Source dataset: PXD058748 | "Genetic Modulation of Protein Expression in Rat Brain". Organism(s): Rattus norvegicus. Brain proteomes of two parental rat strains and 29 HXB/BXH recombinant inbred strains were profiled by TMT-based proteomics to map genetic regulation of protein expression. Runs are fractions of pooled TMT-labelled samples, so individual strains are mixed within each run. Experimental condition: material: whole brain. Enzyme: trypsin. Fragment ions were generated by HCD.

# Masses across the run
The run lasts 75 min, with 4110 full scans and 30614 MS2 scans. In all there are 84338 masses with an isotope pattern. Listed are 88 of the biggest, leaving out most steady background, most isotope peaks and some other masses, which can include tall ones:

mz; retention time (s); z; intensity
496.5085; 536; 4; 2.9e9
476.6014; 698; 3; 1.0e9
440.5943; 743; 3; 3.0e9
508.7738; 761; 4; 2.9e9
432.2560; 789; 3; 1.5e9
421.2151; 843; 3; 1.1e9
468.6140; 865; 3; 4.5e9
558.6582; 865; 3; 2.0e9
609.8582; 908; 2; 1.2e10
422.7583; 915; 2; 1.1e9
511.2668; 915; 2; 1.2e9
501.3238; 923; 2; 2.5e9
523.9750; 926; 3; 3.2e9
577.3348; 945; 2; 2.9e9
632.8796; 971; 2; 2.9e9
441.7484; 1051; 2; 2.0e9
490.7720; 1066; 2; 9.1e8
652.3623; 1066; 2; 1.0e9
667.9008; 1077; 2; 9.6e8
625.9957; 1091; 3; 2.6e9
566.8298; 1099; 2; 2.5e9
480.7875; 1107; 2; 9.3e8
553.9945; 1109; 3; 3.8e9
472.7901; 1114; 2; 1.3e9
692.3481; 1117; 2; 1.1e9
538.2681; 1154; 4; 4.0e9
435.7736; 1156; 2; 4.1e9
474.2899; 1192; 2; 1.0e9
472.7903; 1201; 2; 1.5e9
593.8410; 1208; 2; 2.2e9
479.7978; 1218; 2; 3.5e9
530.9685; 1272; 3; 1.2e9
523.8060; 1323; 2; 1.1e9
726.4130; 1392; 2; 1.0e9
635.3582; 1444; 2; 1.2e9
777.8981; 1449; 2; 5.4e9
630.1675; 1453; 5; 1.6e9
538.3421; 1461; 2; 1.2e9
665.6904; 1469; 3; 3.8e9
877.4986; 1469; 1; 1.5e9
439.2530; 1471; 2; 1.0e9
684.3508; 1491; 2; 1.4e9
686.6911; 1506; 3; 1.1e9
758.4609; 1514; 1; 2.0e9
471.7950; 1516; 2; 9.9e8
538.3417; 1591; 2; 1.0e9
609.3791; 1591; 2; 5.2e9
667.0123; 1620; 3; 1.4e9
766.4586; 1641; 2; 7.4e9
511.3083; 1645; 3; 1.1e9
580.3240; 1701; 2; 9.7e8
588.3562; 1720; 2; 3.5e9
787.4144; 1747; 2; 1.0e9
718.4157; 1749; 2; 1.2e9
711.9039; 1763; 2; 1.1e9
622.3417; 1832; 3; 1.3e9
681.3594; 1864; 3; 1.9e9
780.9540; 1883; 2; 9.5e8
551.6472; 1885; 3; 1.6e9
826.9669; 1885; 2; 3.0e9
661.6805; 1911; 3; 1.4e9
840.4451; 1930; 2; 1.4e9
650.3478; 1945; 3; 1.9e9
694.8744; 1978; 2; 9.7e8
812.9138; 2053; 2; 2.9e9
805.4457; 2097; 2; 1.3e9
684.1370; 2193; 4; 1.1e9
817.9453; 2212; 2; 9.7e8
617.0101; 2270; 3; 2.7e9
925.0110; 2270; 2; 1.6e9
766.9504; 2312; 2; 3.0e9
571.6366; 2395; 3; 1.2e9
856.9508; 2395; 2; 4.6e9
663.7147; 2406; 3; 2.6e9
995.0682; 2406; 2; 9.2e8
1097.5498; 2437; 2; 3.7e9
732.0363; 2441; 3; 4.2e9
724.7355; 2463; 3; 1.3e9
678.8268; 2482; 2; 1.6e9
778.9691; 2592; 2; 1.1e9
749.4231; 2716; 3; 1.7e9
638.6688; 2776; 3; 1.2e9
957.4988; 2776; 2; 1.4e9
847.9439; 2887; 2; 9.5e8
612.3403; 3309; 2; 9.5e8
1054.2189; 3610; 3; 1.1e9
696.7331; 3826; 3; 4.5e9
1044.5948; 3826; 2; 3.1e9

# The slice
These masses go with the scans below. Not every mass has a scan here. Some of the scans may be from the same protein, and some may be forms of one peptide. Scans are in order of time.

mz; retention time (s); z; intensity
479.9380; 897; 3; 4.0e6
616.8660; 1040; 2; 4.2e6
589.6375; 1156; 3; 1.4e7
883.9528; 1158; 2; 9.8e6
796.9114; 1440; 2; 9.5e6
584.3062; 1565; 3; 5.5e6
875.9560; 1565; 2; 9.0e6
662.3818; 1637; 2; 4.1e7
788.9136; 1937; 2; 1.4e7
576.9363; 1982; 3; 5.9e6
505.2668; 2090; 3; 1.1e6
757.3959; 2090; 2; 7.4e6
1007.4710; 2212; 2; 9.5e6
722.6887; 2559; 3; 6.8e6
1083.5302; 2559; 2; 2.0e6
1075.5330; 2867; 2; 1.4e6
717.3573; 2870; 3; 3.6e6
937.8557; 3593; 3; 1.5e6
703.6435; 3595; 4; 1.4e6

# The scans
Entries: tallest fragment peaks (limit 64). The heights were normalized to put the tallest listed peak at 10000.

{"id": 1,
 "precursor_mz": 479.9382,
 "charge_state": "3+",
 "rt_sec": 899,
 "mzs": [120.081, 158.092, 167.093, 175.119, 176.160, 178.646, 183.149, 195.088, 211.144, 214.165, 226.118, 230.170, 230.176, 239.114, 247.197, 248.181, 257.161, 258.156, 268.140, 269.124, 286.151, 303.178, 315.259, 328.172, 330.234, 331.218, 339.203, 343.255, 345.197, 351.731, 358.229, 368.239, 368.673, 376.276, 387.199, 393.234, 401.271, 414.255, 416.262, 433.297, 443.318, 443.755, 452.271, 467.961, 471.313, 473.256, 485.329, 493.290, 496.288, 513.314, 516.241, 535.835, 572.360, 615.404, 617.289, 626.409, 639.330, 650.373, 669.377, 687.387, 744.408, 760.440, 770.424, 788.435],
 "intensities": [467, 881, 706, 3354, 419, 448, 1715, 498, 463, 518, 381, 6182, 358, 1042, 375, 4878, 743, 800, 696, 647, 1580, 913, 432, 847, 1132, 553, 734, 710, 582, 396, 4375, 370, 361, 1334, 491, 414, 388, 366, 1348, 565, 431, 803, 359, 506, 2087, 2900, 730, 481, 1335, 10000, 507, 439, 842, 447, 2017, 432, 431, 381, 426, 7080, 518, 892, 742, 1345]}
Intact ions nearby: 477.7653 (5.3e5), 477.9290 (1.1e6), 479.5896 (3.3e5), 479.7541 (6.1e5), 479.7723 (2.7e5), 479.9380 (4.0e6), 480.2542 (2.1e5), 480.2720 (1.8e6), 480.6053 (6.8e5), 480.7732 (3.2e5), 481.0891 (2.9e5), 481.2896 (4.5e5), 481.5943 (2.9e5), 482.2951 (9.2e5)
Fragment ions: 175.119 y1, 303.178 y2, 416.262 y3, 513.314 y4, 257.161 y4++, 650.373 y5, 358.229 b1, 471.313 b2, 572.360 b3, 687.387 b4, 788.435 b5, 158.092 y1-NH3, 286.151 y2-NH3, 496.288 y4-NH3, 669.377 b4-H2O, 770.424 b5-H2O, 330.234 a1, 443.318 a2, 760.440 a5, 183.149 int. PI-CO, 211.144 int. PI, 239.114 int. TH, 339.203 int. PIQ, 230.170 whole tag
Proposed sequence: [TMT6plex]-QLTDTHPIQR (prob. 0.99)

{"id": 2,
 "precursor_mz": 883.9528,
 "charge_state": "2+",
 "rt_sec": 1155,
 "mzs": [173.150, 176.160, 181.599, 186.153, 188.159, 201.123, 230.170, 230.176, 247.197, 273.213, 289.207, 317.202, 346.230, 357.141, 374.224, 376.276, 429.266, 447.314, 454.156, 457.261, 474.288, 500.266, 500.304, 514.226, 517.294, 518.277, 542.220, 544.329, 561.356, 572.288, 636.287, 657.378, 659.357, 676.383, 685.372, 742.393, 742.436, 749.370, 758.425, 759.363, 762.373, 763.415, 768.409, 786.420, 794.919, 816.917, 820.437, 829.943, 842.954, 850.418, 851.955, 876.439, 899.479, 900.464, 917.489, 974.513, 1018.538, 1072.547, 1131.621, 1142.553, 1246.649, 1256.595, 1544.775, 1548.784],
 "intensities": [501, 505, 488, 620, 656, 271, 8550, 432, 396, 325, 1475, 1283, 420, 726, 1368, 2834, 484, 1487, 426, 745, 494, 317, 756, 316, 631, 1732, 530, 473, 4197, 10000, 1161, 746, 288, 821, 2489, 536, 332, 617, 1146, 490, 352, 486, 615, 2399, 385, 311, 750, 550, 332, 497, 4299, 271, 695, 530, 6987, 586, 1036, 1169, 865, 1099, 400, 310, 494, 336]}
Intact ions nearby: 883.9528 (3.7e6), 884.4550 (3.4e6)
Fragment ions: 376.276 y1, 447.314 y2, 561.356 y3, 676.383 y4, 763.415 y5, 820.437 y6, 917.489 y7, 1018.538 y8, 1131.621 y9, 1246.649 y10, 317.202 b1, 374.224 b2, 636.287 b4, 749.370 b5, 850.418 b6, 544.329 y3-NH3, 659.357 y4-NH3, 899.479 y7-H2O, 900.464 y7-NH3, 457.261 b3-CH4SO, 572.288 b4-CH4SO, 685.372 b5-CH4SO, 786.420 b6-CH4SO, 1142.553 b10-CH4SO, 1256.595 b11-CH4SO, 289.207 a1, 346.230 a2, 851.955 prec-CH4SO++, 357.141 int. PGSD, 542.220 int. PGSDNA, 230.170 whole tag
Proposed sequence: [TMT6plex]-SGM[Oxidation]DLTPGSDNAK[TMT6plex] (prob. 0.99)

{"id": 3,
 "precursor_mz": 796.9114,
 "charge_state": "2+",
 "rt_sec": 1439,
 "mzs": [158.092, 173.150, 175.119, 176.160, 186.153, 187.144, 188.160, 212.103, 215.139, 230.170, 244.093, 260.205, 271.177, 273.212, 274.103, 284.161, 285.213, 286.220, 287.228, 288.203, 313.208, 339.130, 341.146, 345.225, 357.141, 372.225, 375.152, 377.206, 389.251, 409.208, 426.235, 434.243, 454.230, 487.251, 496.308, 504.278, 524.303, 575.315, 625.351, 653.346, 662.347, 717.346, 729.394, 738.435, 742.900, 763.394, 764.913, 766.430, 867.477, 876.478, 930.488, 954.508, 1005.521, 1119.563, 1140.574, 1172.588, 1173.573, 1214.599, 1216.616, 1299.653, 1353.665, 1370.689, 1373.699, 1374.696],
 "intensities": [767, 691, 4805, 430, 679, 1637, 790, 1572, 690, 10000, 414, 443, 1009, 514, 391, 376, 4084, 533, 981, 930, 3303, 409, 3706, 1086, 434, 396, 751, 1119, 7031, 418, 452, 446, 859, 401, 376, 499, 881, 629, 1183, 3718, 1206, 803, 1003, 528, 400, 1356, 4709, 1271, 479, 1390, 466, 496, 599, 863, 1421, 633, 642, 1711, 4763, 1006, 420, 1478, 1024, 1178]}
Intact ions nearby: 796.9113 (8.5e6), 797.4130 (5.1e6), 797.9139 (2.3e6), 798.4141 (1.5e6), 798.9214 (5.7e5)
Fragment ions: 175.119 y1, 288.203 y2, 389.251 y3, 504.278 y4, 575.315 y5, 662.347 y6, 763.394 y7, 876.478 y8, 1005.521 y9, 1119.563 y10, 1216.616 y11, 377.206 b1, 717.346 b4, 158.092 y1-NH3, 271.177 y2-NH3, 372.225 y3-NH3, 487.251 y4-NH3, 524.303 b3-CH4SO, 653.346 b4-CH4SO, 766.430 b5-CH4SO, 867.477 b6-CH4SO, 954.508 b7-CH4SO, 1140.574 b9-CH4SO, 764.913 prec-CH4SO++, 274.103 int. SAD, 341.146 int. PNE, 375.152 int. TSAD, 454.230 int. PNEI, 230.170 whole tag
Proposed sequence: [TMT6plex]-M[Oxidation]PNEITSADTIR (prob. 0.99)

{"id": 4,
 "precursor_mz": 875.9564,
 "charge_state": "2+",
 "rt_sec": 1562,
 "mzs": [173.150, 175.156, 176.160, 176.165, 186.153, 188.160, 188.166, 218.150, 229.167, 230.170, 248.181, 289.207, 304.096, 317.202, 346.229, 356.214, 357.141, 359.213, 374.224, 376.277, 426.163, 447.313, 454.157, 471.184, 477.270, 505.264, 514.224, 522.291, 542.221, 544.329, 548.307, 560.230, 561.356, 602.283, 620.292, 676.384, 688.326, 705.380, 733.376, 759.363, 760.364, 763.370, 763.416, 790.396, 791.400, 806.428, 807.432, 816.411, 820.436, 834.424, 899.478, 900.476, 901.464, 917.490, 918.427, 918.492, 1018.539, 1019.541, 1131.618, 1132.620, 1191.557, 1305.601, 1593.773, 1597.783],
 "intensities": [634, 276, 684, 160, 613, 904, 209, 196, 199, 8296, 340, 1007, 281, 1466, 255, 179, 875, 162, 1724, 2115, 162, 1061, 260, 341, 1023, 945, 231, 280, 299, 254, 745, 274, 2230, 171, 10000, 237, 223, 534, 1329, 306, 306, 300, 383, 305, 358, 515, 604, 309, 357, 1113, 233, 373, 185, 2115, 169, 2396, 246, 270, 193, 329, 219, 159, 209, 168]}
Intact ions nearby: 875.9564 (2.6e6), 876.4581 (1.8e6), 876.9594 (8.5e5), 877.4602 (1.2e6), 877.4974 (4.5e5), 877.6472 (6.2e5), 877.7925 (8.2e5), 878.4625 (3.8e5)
Compared with scan 2, the neutral mass is about 15.99 Da lighter. Recurring here: that scan's y2, y3, y4, y5, y6, y7, y8 and y9. Shifted by that mass: scan 2's b4 to 620.292, b5 to 733.376, b6 to 834.424.
Fragment ions: 376.277 y1, 447.313 y2, 561.356 y3, 676.384 y4, 763.416 y5, 820.436 y6, 917.490 y7, 1018.539 y8, 1131.618 y9, 317.202 b1, 374.224 b2, 505.264 b3, 620.292 b4, 733.376 b5, 834.424 b6, 544.329 y3-NH3, 899.478 y7-H2O, 356.214 b2-H2O, 602.283 b4-H2O, 816.411 b6-H2O, 289.207 a1, 346.229 a2, 477.270 a3, 705.380 a5, 806.428 a6, 304.096 int. GMD, 357.141 int. PGSD, 471.184 int. PGSDN, 542.221 int. PGSDNA, 230.170 whole tag, 918.492 y7 13C, 1019.541 y8 13C
Proposed sequence: [TMT6plex]-SGMDLTPGSDNAK[TMT6plex] (prob. 0.99)

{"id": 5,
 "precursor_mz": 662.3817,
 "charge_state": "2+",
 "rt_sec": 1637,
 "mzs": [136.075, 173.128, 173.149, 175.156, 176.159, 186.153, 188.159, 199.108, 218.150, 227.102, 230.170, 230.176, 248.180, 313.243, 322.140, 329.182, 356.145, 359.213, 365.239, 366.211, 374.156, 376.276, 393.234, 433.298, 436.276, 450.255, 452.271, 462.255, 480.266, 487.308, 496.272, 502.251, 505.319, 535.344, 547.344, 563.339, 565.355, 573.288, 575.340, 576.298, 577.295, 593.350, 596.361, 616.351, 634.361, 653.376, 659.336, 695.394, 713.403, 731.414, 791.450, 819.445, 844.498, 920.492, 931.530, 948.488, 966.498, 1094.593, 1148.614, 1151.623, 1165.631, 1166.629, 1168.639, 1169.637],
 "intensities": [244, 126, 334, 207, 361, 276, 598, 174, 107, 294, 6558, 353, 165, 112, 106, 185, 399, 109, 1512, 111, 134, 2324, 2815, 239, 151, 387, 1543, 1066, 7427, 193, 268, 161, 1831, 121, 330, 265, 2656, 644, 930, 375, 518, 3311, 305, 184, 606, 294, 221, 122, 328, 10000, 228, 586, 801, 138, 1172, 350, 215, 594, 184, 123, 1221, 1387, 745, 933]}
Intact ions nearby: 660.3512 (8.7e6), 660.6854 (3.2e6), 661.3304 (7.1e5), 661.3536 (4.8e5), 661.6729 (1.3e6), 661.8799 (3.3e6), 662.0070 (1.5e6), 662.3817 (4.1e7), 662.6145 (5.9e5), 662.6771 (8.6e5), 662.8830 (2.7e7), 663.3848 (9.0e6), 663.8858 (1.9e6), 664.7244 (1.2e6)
Fragment ions: 376.276 y1, 505.319 y2, 634.361 y3, 731.414 y4, 366.211 y4++, 844.498 y5, 931.530 y6, 393.234 b1, 480.266 b2, 593.350 b3, 819.445 b5, 948.488 b6, 487.308 y2-H2O, 616.351 y3-H2O, 713.403 y4-H2O, 462.255 b2-H2O, 575.340 b3-H2O, 365.239 a1, 452.271 a2, 565.355 a3, 791.450 a5, 920.492 a6, 653.376 prec-H2O++, 199.108 int. PE-CO, 227.102 int. PE, 356.145 int. PEE, 136.075 immonium Y, 230.170 whole tag
Proposed sequence: [TMT6plex]-YSIPEEK[TMT6plex] (prob. 0.99)

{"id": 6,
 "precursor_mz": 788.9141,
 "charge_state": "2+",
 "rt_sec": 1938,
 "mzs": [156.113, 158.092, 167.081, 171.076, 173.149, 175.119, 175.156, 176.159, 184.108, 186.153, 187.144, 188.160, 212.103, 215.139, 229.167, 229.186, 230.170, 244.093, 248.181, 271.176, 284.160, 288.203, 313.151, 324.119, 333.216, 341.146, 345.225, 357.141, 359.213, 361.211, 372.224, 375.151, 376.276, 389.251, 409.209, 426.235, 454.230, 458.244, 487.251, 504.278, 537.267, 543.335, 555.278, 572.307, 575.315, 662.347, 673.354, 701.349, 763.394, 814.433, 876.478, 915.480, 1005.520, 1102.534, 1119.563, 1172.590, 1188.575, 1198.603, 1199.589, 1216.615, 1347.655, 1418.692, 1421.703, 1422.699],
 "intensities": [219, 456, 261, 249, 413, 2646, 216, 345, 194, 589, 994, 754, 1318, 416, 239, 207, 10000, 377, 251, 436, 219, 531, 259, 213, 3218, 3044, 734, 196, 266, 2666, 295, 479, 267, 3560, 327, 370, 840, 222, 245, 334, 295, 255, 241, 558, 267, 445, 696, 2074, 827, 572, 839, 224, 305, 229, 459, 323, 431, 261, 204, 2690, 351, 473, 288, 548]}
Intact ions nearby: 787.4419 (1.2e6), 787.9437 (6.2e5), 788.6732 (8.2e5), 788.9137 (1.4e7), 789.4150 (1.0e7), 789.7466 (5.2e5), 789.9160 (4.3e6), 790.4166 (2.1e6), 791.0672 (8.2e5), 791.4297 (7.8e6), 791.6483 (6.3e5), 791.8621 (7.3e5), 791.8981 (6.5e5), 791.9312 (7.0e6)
Compared with scan 3, the neutral mass is about 15.99 Da lighter. Shared peaks include scan 3's y4, y5, y6, y7, y8, y9, y10 and y11. Shifted by that mass: that scan's b1 to 361.211, b4 to 701.349.
Fragment ions: 175.119 y1, 288.203 y2, 389.251 y3, 504.278 y4, 575.315 y5, 662.347 y6, 763.394 y7, 876.478 y8, 1005.520 y9, 1119.563 y10, 1216.615 y11, 361.211 b1, 572.307 b3, 701.349 b4, 814.433 b5, 915.480 b6, 1188.575 b9, 158.092 y1-NH3, 271.176 y2-NH3, 372.224 y3-NH3, 487.251 y4-NH3, 1102.534 y10-NH3, 1198.603 y11-H2O, 1199.589 y11-NH3, 555.278 b3-NH3, 333.216 a1, 673.354 a4, 184.108 int. PN-CO, 187.144 int. IT-CO, 212.103 int. PN, 215.139 int. IT, 244.093 int. NE, 341.146 int. PNE, 375.151 int. TSAD, 454.230 int. PNEI, 230.170 whole tag
Proposed sequence: [TMT6plex]-MPNEITSADTIR (prob. 0.99)

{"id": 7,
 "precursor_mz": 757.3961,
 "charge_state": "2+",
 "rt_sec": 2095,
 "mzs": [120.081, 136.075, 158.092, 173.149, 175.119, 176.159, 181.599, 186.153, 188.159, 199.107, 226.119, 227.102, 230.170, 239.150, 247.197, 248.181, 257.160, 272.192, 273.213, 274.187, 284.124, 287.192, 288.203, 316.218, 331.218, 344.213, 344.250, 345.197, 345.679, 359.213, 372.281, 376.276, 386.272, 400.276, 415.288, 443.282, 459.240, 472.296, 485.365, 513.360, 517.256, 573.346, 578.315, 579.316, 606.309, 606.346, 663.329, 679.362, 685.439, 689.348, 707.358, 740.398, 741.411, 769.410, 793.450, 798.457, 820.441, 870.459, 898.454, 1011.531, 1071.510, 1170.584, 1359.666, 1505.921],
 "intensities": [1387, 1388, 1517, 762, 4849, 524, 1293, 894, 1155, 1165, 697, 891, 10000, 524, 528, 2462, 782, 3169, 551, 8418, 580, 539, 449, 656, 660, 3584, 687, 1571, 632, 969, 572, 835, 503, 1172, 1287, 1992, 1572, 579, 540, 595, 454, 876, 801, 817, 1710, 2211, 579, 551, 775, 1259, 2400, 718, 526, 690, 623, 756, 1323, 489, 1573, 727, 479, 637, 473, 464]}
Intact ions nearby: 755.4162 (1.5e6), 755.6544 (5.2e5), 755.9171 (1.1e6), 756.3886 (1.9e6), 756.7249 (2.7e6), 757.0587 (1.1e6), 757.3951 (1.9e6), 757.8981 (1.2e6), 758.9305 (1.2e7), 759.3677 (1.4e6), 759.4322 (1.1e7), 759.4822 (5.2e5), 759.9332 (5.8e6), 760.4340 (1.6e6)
Fragment ions: 175.119 y1, 274.187 y2, 1071.510 y8, 1170.584 y9, 344.213 b1, 443.282 b2, 606.346 b3, 769.410 b4, 898.454 b5, 1011.531 b6, 158.092 y1-NH3, 257.160 y2-NH3, 316.218 a1, 415.288 a2, 741.411 a4, 870.459 a5, 136.075 immonium Y, 230.170 whole tag
Proposed sequence: [TMT6plex]-NVYYELNDVR (prob. 0.99)

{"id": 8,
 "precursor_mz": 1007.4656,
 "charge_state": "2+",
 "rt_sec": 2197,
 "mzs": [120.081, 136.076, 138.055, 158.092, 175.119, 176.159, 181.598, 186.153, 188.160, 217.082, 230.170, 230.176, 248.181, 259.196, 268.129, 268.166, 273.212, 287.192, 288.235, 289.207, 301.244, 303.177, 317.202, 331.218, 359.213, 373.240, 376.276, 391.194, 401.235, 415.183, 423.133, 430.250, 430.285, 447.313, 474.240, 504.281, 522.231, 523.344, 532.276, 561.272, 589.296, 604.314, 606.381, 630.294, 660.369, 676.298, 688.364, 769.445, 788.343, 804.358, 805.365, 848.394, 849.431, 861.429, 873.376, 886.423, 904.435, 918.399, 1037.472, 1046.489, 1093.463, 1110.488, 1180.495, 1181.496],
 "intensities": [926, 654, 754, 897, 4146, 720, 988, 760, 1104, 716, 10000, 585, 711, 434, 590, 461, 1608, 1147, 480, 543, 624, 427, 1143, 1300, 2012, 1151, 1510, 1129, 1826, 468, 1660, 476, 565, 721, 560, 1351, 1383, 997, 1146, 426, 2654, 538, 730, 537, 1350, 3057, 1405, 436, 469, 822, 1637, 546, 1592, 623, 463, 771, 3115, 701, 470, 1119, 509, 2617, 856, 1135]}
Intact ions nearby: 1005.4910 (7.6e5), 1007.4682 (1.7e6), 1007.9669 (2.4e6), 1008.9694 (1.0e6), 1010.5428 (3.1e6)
Fragment ions: 175.119 y1, 391.194 y3, 805.365 y7, 904.435 y8, 287.192 b1, 401.235 b2, 532.276 b3, 589.296 b4, 688.364 b5, 848.394 b6, 1110.488 b8, 158.092 y1-NH3, 788.343 y7-NH3, 886.423 y8-H2O, 1093.463 b8-NH3, 259.196 a1, 373.240 a2, 504.281 a3, 660.369 a5, 415.183 int. PTSE, 423.133 int. C[Carbamidomethyl]FD, 120.081 immonium F, 230.170 whole tag
Proposed sequence: [TMT6plex]-GNMGVC[Carbamidomethyl]FDVPTSESER (prob. 0.99)

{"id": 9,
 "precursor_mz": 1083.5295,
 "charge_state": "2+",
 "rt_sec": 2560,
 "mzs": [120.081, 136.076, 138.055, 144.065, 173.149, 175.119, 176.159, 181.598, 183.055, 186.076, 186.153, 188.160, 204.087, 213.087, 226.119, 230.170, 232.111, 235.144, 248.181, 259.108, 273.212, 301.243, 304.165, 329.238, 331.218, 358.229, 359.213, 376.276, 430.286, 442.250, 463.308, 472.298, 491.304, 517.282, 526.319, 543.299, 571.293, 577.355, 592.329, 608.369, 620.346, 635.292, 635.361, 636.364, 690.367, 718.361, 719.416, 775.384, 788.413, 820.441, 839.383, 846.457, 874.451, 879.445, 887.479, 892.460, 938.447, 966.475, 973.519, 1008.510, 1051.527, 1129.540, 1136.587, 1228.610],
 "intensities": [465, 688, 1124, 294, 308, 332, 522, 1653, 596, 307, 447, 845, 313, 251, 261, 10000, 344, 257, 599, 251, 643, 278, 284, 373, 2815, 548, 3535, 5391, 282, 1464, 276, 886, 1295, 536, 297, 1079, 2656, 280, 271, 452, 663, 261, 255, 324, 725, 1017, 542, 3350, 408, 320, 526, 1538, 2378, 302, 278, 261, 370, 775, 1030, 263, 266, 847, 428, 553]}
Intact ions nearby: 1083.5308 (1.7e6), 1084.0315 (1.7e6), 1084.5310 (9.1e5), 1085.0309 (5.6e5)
Fragment ions: 376.276 y1, 491.304 y2, 620.346 y3, 719.416 y4, 879.445 y5, 966.475 y6, 1129.540 y7, 1228.610 y8, 359.213 b1, 635.292 b3, 839.383 b5, 938.447 b6, 442.250 b2-CH4SO, 571.293 b3-CH4SO, 718.361 b4-CH4SO, 775.384 b5-CH4SO, 874.451 b6-CH4SO, 973.519 b7-CH4SO, 1136.587 b8-CH4SO, 331.218 a1, 1051.527 prec-CH4SO++, 304.165 int. FGV, 120.081 immonium F, 136.076 immonium Y, 230.170 whole tag
Proposed sequence: [TMT6plex]-EM[Oxidation]EFGVVYSC[Carbamidomethyl]VEDK[TMT6plex] (prob. 0.99)

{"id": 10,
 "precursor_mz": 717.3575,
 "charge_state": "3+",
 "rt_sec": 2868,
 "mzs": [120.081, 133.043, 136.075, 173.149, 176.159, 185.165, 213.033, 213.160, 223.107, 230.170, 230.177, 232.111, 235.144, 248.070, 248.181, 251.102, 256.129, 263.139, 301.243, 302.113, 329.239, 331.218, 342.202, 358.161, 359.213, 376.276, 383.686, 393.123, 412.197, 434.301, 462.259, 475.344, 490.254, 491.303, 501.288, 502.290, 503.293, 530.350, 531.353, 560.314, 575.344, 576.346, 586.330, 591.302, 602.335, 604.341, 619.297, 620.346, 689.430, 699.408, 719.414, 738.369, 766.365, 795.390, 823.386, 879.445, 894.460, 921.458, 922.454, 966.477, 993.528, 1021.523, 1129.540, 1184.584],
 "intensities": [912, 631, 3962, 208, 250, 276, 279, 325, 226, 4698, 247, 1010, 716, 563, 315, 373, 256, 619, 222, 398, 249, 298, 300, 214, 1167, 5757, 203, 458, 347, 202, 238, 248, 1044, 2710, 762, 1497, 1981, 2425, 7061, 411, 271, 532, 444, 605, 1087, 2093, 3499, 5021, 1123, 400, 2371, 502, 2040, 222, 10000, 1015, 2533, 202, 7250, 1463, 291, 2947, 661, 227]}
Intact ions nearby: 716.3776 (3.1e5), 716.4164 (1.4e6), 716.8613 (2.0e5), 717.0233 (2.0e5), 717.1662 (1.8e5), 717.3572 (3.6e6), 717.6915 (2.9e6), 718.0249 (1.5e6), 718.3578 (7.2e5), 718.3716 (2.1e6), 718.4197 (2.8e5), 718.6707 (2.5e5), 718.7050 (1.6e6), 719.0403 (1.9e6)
Relative to scan 9, this peptide measures about 15.99 Da lighter. Recurring here: that scan's b1, y1, y2, y3, y4, y5, y6 and y7. Shifted by that mass: that scan's b3 to 619.297, b5 to 823.386, b6 to 922.454.
Fragment ions: 376.276 y1, 491.303 y2, 620.346 y3, 719.414 y4, 879.445 y5, 966.477 y6, 1129.540 y7, 359.213 b1, 490.254 b2, 619.297 b3, 766.365 b4, 823.386 b5, 922.454 b6, 1021.523 b7, 1184.584 b8, 602.335 y3-H2O, 331.218 a1, 462.259 a2, 591.302 a3, 738.369 a4, 795.390 a5, 894.460 a6, 993.528 a7, 223.107 int. YS-CO, 235.144 int. VY-CO, 248.070 int. SC[Carbamidomethyl], 251.102 int. YS, 263.139 int. VY, 120.081 immonium F, 133.043 immonium C(cam), 136.075 immonium Y, 230.170 whole tag
Proposed sequence: [TMT6plex]-EMEFGVVYSC[Carbamidomethyl]VEDK[TMT6plex] (prob. 0.99)

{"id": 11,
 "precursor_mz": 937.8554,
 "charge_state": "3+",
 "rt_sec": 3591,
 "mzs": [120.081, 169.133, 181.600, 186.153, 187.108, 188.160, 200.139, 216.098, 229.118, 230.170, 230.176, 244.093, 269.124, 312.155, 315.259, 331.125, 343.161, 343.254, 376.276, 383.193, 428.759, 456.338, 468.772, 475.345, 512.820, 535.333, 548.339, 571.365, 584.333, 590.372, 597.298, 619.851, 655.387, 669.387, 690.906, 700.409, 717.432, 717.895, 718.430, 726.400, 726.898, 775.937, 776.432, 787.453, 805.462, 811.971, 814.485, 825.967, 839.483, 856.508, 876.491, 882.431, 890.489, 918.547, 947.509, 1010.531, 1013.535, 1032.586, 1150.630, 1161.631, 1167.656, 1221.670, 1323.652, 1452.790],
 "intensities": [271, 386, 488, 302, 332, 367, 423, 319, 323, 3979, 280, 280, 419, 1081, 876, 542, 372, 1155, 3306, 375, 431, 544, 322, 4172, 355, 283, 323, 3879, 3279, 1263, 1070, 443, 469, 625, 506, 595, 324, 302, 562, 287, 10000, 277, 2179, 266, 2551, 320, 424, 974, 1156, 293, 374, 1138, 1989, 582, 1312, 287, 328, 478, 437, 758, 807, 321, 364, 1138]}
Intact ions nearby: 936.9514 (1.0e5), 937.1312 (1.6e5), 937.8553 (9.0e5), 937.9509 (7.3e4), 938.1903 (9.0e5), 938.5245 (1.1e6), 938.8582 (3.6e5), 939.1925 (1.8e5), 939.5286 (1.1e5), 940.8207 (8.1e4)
Fragment ions: 376.276 y1, 475.345 y2, 590.372 y3, 718.430 y4, 805.462 y5, 918.547 y6, 1032.586 y7, 1161.631 y8, 343.254 b1, 456.338 b2, 571.365 b3, 700.409 b4, 856.508 b5, 428.759 b5++, 1167.656 b8, 584.333 b8++, 619.851 b9++, 669.387 b10++, 1452.790 b11, 726.898 b11++, 776.432 b12++, 825.967 b13++, 890.489 b14++, 947.509 b15++, 787.453 y5-H2O, 839.483 b5-NH3, 468.772 b6-NH3++, 1150.630 b8-NH3, 1221.670 b9-NH3, 717.895 b11-H2O++, 315.259 a1, 216.098 int. SQ, 229.118 int. LD, 244.093 int. EN, 312.155 int. PVD, 331.125 int. SQD, 343.161 int. VEN, 383.193 int. PVDA, 230.170 whole tag
Proposed sequence: [TMT6plex]-ILDERPVDAVDVVENISQDVK[TMT6plex] (prob. 0.99)

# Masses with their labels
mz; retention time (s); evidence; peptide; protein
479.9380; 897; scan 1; [TMT6plex]-QLTDTHPIQR; Rsph4a
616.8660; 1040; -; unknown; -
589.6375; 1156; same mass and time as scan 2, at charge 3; [TMT6plex]-SGM[Oxidation]DLTPGSDNAK[TMT6plex]; Astn1
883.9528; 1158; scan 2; [TMT6plex]-SGM[Oxidation]DLTPGSDNAK[TMT6plex]; Astn1
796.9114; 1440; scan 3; [TMT6plex]-M[Oxidation]PNEITSADTIR; Etl4
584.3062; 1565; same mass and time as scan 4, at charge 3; [TMT6plex]-SGMDLTPGSDNAK[TMT6plex]; Astn1
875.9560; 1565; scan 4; [TMT6plex]-SGMDLTPGSDNAK[TMT6plex]; Astn1
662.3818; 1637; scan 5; [TMT6plex]-YSIPEEK[TMT6plex]; Micu3
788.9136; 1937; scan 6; [TMT6plex]-MPNEITSADTIR; Etl4
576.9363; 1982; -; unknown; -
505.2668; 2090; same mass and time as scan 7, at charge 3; [TMT6plex]-NVYYELNDVR; Etl4
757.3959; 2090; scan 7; [TMT6plex]-NVYYELNDVR; Etl4
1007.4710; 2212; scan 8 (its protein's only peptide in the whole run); [TMT6plex]-GNMGVC[Carbamidomethyl]FDVPTSESER; Ddx50 (rests on one peptide)
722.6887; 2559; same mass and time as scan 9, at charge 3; [TMT6plex]-EM[Oxidation]EFGVVYSC[Carbamidomethyl]VEDK[TMT6plex]; Impa1
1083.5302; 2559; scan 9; [TMT6plex]-EM[Oxidation]EFGVVYSC[Carbamidomethyl]VEDK[TMT6plex]; Impa1
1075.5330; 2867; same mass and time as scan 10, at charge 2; [TMT6plex]-EMEFGVVYSC[Carbamidomethyl]VEDK[TMT6plex]; Impa1
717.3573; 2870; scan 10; [TMT6plex]-EMEFGVVYSC[Carbamidomethyl]VEDK[TMT6plex]; Impa1
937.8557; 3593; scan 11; [TMT6plex]-ILDERPVDAVDVVENISQDVK[TMT6plex]; Rsph4a
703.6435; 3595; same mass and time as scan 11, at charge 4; [TMT6plex]-ILDERPVDAVDVVENISQDVK[TMT6plex]; Rsph4a

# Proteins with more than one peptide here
- Scans 1 and 11: 2 peptides of Radial spoke head component 4A (Rsph4a, D4A8S8). These scans cover residues 239-259 and 342-351 of its 652 residues.
- Scans 3, 6 and 7: 2 peptides of Enhancer trap locus 4 (Etl4, A0A8I6GEH8). These scans cover residues 252-263 and 294-303 of its 1992 residues.